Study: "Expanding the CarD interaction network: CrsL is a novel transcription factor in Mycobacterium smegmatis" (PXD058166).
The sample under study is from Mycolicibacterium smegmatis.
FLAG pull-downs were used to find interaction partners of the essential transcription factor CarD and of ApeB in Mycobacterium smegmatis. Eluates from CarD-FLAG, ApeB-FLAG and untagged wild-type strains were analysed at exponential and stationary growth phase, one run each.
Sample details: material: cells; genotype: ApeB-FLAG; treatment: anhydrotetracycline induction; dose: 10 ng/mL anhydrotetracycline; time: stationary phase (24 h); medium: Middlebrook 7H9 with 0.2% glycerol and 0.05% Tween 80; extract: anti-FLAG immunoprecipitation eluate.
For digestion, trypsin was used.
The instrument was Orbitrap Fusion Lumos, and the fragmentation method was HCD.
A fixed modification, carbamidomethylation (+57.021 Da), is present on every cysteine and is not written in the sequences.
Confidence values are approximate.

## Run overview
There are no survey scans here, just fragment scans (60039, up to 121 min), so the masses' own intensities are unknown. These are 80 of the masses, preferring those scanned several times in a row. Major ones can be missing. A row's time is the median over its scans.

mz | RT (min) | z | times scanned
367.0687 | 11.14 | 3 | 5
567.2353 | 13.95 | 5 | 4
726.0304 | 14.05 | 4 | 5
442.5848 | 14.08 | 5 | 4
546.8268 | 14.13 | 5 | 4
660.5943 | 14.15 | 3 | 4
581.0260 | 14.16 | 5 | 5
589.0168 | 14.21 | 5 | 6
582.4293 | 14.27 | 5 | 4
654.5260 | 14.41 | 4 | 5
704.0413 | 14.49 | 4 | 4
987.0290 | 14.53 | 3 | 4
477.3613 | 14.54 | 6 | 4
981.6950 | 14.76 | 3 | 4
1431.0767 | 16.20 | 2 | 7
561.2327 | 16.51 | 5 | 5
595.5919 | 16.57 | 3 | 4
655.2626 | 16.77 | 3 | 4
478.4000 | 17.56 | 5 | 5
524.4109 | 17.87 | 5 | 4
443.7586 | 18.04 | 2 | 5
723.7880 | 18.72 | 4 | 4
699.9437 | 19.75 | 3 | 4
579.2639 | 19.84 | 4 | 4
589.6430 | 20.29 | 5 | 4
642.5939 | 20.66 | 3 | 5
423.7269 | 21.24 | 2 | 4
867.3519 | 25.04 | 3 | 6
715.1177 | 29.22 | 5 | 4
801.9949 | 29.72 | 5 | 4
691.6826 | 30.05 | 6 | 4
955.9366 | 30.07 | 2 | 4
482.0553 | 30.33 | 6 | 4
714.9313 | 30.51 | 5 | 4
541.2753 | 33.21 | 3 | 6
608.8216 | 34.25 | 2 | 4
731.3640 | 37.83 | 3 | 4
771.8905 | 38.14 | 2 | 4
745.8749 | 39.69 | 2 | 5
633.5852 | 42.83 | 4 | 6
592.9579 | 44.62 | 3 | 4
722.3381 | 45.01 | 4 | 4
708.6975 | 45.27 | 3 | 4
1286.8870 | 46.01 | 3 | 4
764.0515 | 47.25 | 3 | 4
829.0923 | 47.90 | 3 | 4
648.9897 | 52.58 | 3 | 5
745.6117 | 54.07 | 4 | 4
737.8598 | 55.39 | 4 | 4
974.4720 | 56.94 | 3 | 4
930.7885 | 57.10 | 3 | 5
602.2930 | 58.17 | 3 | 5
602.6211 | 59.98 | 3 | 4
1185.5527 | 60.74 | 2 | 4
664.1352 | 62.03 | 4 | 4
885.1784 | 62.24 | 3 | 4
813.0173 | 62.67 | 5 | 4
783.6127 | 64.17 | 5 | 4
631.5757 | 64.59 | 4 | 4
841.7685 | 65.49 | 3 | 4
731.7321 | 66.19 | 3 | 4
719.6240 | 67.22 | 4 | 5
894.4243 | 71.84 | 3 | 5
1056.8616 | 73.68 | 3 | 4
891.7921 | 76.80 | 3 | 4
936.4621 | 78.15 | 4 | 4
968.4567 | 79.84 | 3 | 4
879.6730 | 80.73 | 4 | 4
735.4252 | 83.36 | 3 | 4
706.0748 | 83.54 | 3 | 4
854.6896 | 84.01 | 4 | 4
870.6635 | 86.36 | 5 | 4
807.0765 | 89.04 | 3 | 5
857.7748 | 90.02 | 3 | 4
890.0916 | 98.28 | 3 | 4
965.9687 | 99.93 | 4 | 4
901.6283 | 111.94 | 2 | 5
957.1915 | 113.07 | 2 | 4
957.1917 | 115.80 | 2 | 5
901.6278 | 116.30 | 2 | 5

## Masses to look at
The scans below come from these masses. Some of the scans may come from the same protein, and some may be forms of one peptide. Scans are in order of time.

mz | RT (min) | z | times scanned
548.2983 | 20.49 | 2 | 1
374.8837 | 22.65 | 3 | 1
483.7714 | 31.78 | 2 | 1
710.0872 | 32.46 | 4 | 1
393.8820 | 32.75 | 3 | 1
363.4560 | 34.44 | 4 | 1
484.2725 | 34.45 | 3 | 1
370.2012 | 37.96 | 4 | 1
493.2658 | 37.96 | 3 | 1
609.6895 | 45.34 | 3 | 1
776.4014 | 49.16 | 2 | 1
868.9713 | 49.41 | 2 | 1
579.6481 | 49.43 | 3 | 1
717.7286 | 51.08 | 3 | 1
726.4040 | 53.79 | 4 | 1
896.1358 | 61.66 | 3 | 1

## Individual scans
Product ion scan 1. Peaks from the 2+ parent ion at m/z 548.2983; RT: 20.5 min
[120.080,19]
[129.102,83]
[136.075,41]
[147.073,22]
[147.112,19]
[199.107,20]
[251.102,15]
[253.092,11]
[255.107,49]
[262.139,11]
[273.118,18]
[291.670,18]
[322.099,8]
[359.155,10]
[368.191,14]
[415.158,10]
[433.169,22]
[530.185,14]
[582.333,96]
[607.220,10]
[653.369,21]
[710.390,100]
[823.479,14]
Leading candidate: NGTIGAPPVGGR [probable, 90%]
Assignments: 582.333 -> y(6), 291.670 -> y(6)++, 653.369 -> y(7), 710.390 -> y(8), 823.479 -> y(9), 273.118 -> b(3), 255.107 -> b(3)-H2O, 368.191 -> b(4)-H2O

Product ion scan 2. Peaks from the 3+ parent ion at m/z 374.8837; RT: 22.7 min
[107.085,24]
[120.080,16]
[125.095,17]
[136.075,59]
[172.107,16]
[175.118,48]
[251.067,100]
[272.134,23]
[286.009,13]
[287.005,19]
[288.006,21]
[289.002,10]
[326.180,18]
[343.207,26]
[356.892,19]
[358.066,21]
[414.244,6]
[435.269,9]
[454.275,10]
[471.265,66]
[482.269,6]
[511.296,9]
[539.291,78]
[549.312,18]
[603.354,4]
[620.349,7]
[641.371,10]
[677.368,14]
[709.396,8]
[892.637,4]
Leading candidate: RDPLGIGAPAR [secure, 99%]
Assignments: 175.118 -> y(1), 343.207 -> y(3), 172.107 -> y(3)++, 414.244 -> y(4), 471.265 -> y(5), 641.371 -> y(7), 272.134 -> b(2), 482.269 -> b(4), 539.291 -> b(5), 709.396 -> b(7), 326.180 -> y(3)-NH3, 454.275 -> a(4), 511.296 -> a(5)

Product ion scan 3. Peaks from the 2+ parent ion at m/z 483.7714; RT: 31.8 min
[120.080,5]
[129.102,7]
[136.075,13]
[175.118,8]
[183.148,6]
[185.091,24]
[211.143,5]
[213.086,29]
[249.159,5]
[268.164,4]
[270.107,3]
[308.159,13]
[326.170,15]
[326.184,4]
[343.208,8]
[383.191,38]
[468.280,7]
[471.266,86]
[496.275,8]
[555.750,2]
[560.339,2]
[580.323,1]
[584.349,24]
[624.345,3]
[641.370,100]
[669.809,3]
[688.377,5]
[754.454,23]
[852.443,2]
Compared with scan 2, the neutral mass is about 156.10 Da lighter. The peaks in common include scan 2's y(1), y(3), y(5) and y(7). Shifted by that mass: scan 2's b(4) to 326.170 (b(3) here), b(5) to 383.191 (b(4) here).
Leading candidate: DPLGIGAPAR [secure, 99%]
Assignments: 175.118 -> y(1), 343.208 -> y(3), 471.266 -> y(5), 584.349 -> y(6), 641.370 -> y(7), 754.454 -> y(8), 213.086 -> b(2), 326.170 -> b(3), 383.191 -> b(4), 496.275 -> b(5), 326.184 -> y(3)-NH3, 308.159 -> b(3)-H2O, 185.091 -> a(2), 468.280 -> a(5), 183.148 -> internal-PL-CO, 211.143 -> internal-PL, 268.164 -> internal-PLG

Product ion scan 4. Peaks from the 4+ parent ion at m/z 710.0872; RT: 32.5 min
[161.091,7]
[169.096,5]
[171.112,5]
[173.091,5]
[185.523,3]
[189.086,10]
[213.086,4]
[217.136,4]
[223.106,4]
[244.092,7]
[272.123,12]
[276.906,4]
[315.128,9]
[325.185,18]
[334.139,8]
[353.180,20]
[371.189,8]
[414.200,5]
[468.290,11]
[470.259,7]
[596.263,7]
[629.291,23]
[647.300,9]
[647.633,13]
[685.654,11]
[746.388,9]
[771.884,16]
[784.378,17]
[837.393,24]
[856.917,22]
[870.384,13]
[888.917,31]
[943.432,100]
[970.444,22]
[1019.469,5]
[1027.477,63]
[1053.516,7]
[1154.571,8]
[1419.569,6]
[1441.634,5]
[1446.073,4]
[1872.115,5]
Leading candidate: EAAVVADQPAPDAGAARDAEADYDAHLK [probable, 90%]
Assignments: 468.290 -> y(4), 837.393 -> y(16)++, 943.432 -> y(18)++, 629.291 -> y(18)+++, 1027.477 -> y(20)++, 272.123 -> b(3), 371.189 -> b(4), 470.259 -> b(5), 784.378 -> b(8), 888.917 -> b(19)++, 970.444 -> y(19)-NH3++, 353.180 -> b(4)-H2O, 173.091 -> a(2), 169.096 -> internal-PA, 171.112 -> internal-AV, 213.086 -> internal-PD, 244.092 -> internal-DQ, 315.128 -> internal-ADQ

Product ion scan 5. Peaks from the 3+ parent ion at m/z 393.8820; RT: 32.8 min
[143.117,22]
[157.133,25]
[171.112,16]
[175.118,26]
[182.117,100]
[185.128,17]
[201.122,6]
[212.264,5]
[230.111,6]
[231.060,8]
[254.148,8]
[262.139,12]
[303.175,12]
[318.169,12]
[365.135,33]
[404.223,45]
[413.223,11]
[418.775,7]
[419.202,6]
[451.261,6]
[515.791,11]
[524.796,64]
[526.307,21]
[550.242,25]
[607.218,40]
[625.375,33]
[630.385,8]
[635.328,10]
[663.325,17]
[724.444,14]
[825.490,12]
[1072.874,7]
Leading candidate: MFRDLLTQR [secure, 99%]
Assignments: 175.118 -> y(1), 303.175 -> y(2), 404.223 -> y(3), 630.385 -> y(5), 451.261 -> y(7)++, 524.796 -> y(8)++, 550.242 -> b(4), 663.325 -> b(5), 515.791 -> y(8)-H2O++, 635.328 -> a(5), 419.202 -> internal-FRD

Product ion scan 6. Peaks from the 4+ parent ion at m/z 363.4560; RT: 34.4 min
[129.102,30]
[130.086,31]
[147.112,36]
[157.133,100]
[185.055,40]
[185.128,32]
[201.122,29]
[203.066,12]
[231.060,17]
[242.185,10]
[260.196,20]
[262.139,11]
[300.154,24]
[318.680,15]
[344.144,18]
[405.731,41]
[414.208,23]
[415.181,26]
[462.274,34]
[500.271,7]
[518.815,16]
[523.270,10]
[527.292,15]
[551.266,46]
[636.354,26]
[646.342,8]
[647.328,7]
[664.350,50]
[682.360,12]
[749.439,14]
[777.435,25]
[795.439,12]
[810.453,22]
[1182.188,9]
Leading candidate: ALDDILAARDHLK [secure, 99%]
Assignments: 147.112 -> y(1), 260.196 -> y(2), 810.453 -> y(7), 405.731 -> y(7)++, 462.274 -> y(8)++, 518.815 -> y(9)++, 185.128 -> b(2), 300.154 -> b(3), 415.181 -> b(4), 129.102 -> y(1)-H2O, 130.086 -> y(1)-NH3, 242.185 -> y(2)-H2O, 157.133 -> a(2), 203.066 -> internal-DD-CO, 231.060 -> internal-DD, 344.144 -> internal-LDD, 414.208 -> internal-AARD

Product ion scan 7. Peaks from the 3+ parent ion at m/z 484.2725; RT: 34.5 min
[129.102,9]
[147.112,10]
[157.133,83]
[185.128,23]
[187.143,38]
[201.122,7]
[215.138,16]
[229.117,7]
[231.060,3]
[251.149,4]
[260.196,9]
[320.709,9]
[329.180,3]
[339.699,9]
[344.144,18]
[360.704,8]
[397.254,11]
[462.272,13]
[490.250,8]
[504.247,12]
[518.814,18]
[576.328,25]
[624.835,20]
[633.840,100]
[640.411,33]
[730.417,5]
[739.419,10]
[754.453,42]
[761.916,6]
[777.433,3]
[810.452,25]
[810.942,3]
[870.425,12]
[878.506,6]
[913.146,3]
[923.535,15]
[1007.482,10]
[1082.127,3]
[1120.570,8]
The same neutral mass as scan 6, in a different charge state and at about the same time. Recurring here: that scan's b(2), y(1), y(2), y(7), y(8)++ and y(9)++.
Leading candidate: ALDDILAARDHLK [secure, 99%]
Assignments: 147.112 -> y(1), 260.196 -> y(2), 397.254 -> y(3), 739.419 -> y(6), 810.452 -> y(7), 923.535 -> y(8), 462.272 -> y(8)++, 518.814 -> y(9)++, 576.328 -> y(10)++, 633.840 -> y(11)++, 185.128 -> b(2), 129.102 -> y(1)-H2O, 624.835 -> y(11)-H2O++, 157.133 -> a(2), 201.122 -> internal-LD-CO, 229.117 -> internal-LD, 231.060 -> internal-DD, 251.149 -> internal-HL, 344.144 -> internal-LDD

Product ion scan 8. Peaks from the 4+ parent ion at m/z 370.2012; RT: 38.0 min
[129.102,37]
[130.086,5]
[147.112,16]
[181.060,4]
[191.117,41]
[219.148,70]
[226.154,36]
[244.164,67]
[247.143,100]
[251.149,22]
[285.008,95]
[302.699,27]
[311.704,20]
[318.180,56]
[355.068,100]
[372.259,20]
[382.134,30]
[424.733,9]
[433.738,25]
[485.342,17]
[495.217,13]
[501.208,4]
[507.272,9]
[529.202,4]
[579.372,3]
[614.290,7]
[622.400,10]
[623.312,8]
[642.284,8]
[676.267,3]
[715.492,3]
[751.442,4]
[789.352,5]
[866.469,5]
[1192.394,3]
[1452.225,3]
Leading candidate: VFAFFDEHLKPK [secure, 99%]
Assignments: 147.112 -> y(1), 244.164 -> y(2), 372.259 -> y(3), 485.342 -> y(4), 622.400 -> y(5), 311.704 -> y(5)++, 751.442 -> y(6), 251.149 -> y(6)+++, 866.469 -> y(7), 433.738 -> y(7)++, 507.272 -> y(8)++, 247.143 -> b(2), 318.180 -> b(3), 129.102 -> y(1)-H2O, 130.086 -> y(1)-NH3, 226.154 -> y(2)-H2O, 424.733 -> y(7)-H2O++, 219.148 -> a(2), 382.134 -> internal-DEH, 495.217 -> internal-DEHL, 529.202 -> internal-FDEH

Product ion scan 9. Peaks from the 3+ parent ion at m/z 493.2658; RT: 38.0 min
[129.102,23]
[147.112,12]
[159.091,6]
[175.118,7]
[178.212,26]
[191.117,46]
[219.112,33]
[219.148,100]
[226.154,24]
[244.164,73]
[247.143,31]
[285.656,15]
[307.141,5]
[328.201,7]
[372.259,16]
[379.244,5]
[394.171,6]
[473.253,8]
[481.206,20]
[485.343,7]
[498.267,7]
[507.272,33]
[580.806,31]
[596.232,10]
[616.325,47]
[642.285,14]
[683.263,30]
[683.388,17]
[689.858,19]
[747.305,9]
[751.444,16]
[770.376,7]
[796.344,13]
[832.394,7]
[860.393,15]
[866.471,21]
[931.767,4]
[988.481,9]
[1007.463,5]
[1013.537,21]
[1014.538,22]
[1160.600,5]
The same neutral mass as scan 8, at another charge and at about the same time. Shared peaks include that scan's b(2), y(1), y(2), y(3), y(4), y(6), y(7) and y(8)++.
Leading candidate: VFAFFDEHLKPK [secure, 99%]
Assignments: 147.112 -> y(1), 244.164 -> y(2), 372.259 -> y(3), 485.343 -> y(4), 751.444 -> y(6), 866.471 -> y(7), 1013.537 -> y(8), 507.272 -> y(8)++, 1160.600 -> y(9), 580.806 -> y(9)++, 616.325 -> y(10)++, 689.858 -> y(11)++, 247.143 -> b(2), 129.102 -> y(1)-H2O, 226.154 -> y(2)-H2O, 498.267 -> y(8)-H2O++, 219.148 -> a(2), 191.117 -> internal-FA-CO, 219.112 -> internal-FA, 379.244 -> internal-HLK, 1014.538 -> y(8) M+1
Likely also present: CLKAPILSDSSCK, charge 3, m/z 493.58; its peaks: 307.141 -> y(2), 394.171 -> y(3), 473.253 -> b(4), 481.206 -> y(4), 596.232 -> y(5), 683.263 -> y(6), 683.388 -> b(6), 796.344 -> y(7)

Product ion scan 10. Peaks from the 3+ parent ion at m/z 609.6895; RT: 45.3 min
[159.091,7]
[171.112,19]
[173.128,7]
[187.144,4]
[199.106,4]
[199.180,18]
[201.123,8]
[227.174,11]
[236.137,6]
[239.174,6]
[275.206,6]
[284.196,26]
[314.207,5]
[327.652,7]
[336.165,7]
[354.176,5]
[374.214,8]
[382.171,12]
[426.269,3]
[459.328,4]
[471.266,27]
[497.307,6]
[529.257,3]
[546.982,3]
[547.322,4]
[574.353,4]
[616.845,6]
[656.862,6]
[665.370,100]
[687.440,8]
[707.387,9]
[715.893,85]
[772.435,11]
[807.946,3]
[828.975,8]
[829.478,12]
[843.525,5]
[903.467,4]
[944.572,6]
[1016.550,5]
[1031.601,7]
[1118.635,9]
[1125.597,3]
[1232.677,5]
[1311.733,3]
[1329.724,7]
Leading candidate: GILITPNSSTGVLDAIKK [secure, 99%]
Assignments: 275.206 -> y(2), 459.328 -> y(4), 574.353 -> y(5), 687.440 -> y(6), 843.525 -> y(8), 944.572 -> y(9), 1031.601 -> y(10), 1118.635 -> y(11), 1232.677 -> y(12), 616.845 -> y(12)++, 1329.724 -> y(13), 665.370 -> y(13)++, 715.893 -> y(14)++, 772.435 -> y(15)++, 828.975 -> y(16)++, 171.112 -> b(2), 284.196 -> b(3), 656.862 -> y(13)-NH3++, 199.106 -> internal-TP, 199.180 -> internal-IL-CO, 227.174 -> internal-IL, 829.478 -> y(16)++ M+1

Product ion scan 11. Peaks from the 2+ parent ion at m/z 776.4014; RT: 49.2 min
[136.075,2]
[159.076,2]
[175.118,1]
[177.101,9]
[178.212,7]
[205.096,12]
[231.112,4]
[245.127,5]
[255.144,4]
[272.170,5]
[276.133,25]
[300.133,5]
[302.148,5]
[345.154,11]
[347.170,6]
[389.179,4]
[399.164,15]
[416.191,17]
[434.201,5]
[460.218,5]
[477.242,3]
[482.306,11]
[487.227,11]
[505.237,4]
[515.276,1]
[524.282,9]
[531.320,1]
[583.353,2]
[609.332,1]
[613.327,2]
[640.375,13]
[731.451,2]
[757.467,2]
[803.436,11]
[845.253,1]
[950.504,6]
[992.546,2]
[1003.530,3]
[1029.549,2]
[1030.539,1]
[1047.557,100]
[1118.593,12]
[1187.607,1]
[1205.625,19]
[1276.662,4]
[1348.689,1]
Leading candidate: GFAASAPFYGTPLPR [secure, 99%]
Assignments: 175.118 -> y(1), 272.170 -> y(2), 482.306 -> y(4), 583.353 -> y(5), 640.375 -> y(6), 803.436 -> y(7), 950.504 -> y(8), 1047.557 -> y(9), 524.282 -> y(9)++, 1118.593 -> y(10), 1205.625 -> y(11), 1276.662 -> y(12), 205.096 -> b(2), 276.133 -> b(3), 347.170 -> b(4), 434.201 -> b(5), 505.237 -> b(6), 255.144 -> y(2)-NH3, 1029.549 -> y(9)-H2O, 1030.539 -> y(9)-NH3, 515.276 -> y(9)-H2O++, 1187.607 -> y(11)-H2O, 416.191 -> b(5)-H2O, 487.227 -> b(6)-H2O, 177.101 -> a(2), 477.242 -> a(6), 159.076 -> internal-AS, 245.127 -> internal-PF, 136.075 -> Y immonium

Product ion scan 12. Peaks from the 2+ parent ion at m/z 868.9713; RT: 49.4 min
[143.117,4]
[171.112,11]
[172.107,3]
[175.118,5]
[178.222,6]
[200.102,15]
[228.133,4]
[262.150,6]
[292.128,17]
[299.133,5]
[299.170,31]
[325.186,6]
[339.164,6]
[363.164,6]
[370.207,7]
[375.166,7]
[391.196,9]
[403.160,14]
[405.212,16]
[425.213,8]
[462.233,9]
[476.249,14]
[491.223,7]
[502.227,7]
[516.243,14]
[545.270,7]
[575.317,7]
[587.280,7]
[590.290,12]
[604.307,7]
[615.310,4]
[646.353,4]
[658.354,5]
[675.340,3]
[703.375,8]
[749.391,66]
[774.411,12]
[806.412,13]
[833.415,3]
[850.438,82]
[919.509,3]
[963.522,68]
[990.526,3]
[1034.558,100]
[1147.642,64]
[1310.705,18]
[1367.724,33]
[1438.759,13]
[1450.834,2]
Leading candidate: VAQAGYLAITPNLYSR [secure, 99%]
Assignments: 175.118 -> y(1), 262.150 -> y(2), 425.213 -> y(3), 749.391 -> y(6), 850.438 -> y(7), 963.522 -> y(8), 1034.558 -> y(9), 1147.642 -> y(10), 1310.705 -> y(11), 1367.724 -> y(12), 1438.759 -> y(13), 171.112 -> b(2), 299.170 -> b(3), 370.207 -> b(4), 590.290 -> b(6), 703.375 -> b(7), 774.411 -> b(8), 833.415 -> y(7)-NH3, 143.117 -> a(2), 172.107 -> internal-AQ-CO, 200.102 -> internal-AQ, 228.133 -> internal-NL, 292.128 -> internal-AGY, 325.186 -> internal-PNL, 391.196 -> internal-NLY, 405.212 -> internal-AGYL

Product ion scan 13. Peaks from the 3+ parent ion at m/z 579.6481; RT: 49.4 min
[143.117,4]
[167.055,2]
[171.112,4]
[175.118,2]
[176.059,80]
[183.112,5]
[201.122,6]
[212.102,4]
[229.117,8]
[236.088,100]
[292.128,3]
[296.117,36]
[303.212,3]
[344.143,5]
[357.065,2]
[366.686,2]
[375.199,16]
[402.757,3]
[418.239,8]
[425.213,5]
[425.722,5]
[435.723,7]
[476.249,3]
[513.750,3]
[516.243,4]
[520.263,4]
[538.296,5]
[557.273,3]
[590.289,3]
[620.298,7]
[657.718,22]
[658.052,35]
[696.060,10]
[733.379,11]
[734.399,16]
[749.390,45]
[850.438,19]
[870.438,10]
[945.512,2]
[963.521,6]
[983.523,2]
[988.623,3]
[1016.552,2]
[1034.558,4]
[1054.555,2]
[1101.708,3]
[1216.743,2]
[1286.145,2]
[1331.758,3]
The same neutral mass as scan 12, at another charge and at about the same time. The peaks in common include scan 12's b(2), b(6), y(1), y(3), y(6), y(7), y(8) and y(9).
Leading candidate: VAQAGYLAITPNLYSR [secure, 99%]
Assignments: 175.118 -> y(1), 425.213 -> y(3), 538.296 -> y(4), 749.390 -> y(6), 375.199 -> y(6)++, 850.438 -> y(7), 425.722 -> y(7)++, 963.521 -> y(8), 1034.558 -> y(9), 171.112 -> b(2), 590.289 -> b(6), 366.686 -> y(6)-NH3++, 945.512 -> y(8)-H2O, 1016.552 -> y(9)-H2O, 143.117 -> a(2), 292.128 -> internal-AGY
Likely also present: IDDPILRVPQLAIHLSDDRK, charge 4, m/z 579.33; its peaks: 229.117 -> b(2), 303.212 -> y(2), 344.143 -> b(3), 418.239 -> y(3), 620.298 -> y(5), 733.379 -> y(6), 870.438 -> y(7), 983.523 -> y(8), 1054.555 -> y(9), 1331.758 -> b(12)

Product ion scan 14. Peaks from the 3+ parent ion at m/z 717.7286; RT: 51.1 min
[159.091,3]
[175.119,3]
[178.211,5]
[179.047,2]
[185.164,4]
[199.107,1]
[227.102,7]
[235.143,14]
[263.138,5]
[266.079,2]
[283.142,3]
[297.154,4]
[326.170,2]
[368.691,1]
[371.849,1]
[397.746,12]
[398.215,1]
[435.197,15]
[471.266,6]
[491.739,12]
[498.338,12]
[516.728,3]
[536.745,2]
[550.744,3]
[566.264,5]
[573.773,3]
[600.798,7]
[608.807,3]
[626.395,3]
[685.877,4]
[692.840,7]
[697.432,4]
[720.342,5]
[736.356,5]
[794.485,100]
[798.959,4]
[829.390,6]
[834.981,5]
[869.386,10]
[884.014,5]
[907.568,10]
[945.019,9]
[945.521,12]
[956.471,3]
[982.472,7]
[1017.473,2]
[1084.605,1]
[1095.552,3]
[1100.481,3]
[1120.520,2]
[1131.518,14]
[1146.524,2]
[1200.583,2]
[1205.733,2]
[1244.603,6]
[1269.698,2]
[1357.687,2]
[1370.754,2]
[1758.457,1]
Leading candidate: VYPSAGHSFANILPAQPLLR [secure, 99%]
Assignments: 175.119 -> y(1), 498.338 -> y(4), 626.395 -> y(5), 697.432 -> y(6), 794.485 -> y(7), 397.746 -> y(7)++, 907.568 -> y(8), 1205.733 -> y(11), 945.019 -> y(18)++, 263.138 -> b(2), 1017.473 -> b(10), 1131.518 -> b(11), 566.264 -> b(11)++, 1244.603 -> b(12), 1357.687 -> b(13), 235.143 -> a(2), 297.154 -> internal-PAQ, 945.521 -> y(18)++ M+1
Likely also present: AASPHSLCEFIDASPSPFHVCATAAAR, charge 4, m/z 718.34; its peaks: 720.342 -> y(7), 956.471 -> y(9), 1100.481 -> b(10), 1200.583 -> y(11)

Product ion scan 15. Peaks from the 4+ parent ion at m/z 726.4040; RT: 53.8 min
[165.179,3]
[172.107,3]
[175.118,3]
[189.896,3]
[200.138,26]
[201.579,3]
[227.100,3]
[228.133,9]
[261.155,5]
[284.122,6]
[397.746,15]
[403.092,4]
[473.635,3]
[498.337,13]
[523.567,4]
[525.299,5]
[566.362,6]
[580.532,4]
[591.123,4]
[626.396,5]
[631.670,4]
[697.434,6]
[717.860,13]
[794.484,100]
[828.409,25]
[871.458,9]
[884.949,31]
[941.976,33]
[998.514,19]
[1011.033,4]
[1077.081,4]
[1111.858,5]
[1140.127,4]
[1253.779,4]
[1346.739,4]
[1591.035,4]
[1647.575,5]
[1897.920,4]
Relative to scan 14, this peptide measures about 751.42 Da heavier. Recurring here: scan 14's y(1), y(4), y(5), y(6), y(7) and y(7)++. Shifted by that mass, divided by the ion's charge: scan 14's b(11)++ to 941.976 (b(18)++ here).
Leading candidate: NIPADIKVYPSAGHSFANILPAQPLLR [probable, 90%]
Assignments: 175.118 -> y(1), 498.337 -> y(4), 626.396 -> y(5), 697.434 -> y(6), 794.484 -> y(7), 397.746 -> y(7)++, 1140.127 -> y(21)++, 228.133 -> b(2), 884.949 -> b(17)++, 941.976 -> b(18)++, 998.514 -> b(19)++, 200.138 -> a(2), 284.122 -> internal-PAD, 525.299 -> internal-PADIK

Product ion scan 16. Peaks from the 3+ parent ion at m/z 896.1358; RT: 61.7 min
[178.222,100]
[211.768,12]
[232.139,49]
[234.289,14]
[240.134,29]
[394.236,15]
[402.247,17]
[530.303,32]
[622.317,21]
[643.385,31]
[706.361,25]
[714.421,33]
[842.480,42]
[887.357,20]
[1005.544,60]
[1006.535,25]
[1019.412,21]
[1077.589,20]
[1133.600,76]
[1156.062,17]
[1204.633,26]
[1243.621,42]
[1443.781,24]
Leading candidate: APGVNALYTINEPAAAGAYQAIQAVGR [probable, 90%]
Assignments: 232.139 -> y(2), 402.247 -> y(4), 530.303 -> y(5), 643.385 -> y(6), 714.421 -> y(7), 842.480 -> y(8), 1005.544 -> y(9), 1133.600 -> y(11), 1204.633 -> y(12), 1243.621 -> b(12), 240.134 -> internal-PAA

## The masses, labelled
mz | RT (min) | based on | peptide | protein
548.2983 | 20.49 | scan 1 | NGTIGAPPVGGR | Transmembrane protein (I7FXB8)
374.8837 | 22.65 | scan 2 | RDPLGIGAPAR | Dienelactone hydrolase (I7G6M0)
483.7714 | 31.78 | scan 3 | DPLGIGAPAR | Dienelactone hydrolase (I7G6M0)
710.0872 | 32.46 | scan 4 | EAAVVADQPAPDAGAARDAEADYDAHLK | Transmembrane protein (I7FXB8)
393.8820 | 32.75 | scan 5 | MFRDLLTQR | Dienelactone hydrolase (I7G6M0)
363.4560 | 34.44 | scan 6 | ALDDILAARDHLK | Dienelactone hydrolase (I7G6M0)
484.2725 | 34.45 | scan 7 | ALDDILAARDHLK | Dienelactone hydrolase (I7G6M0)
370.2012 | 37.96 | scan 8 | VFAFFDEHLKPK | Dienelactone hydrolase (I7G6M0)
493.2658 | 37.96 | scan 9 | VFAFFDEHLKPK | Dienelactone hydrolase (I7G6M0)
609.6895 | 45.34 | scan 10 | GILITPNSSTGVLDAIKK | Periplasmic binding protein/LacI transcriptional regulator (I7FVR7)
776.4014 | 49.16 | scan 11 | GFAASAPFYGTPLPR | Dienelactone hydrolase (I7G6M0)
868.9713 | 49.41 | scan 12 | VAQAGYLAITPNLYSR | Dienelactone hydrolase (I7G6M0)
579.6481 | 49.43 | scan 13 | VAQAGYLAITPNLYSR | Dienelactone hydrolase (I7G6M0)
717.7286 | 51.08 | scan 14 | VYPSAGHSFANILPAQPLLR | Dienelactone hydrolase (I7G6M0)
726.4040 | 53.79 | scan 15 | NIPADIKVYPSAGHSFANILPAQPLLR | Dienelactone hydrolase (I7G6M0)
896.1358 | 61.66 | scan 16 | APGVNALYTINEPAAAGAYQAIQAVGR | Periplasmic binding protein/LacI transcriptional regulator (I7FVR7)

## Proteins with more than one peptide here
- Scans 1 and 4: 2 peptides of Transmembrane protein (MSMEI_0917, I7FXB8). These scans cover residues 23-34 and 116-143 of its 356 residues.
- Scans 2, 3, 5, 6, 7, 8, 9, 11, 12, 13, 14 and 15: 9 peptides of Dienelactone hydrolase (MSMEI_2383, I7G6M0). These scans cover residues 48-63, 73-81, 84-96, 124-138, 157-167, 176-202 and 220-231 of its 236 residues.
- Scans 10 and 16: 2 peptides of Periplasmic binding protein/LacI transcriptional regulator (MSMEI_6622, I7FVR7). These scans cover residues 96-113 and 220-246 of its 332 residues.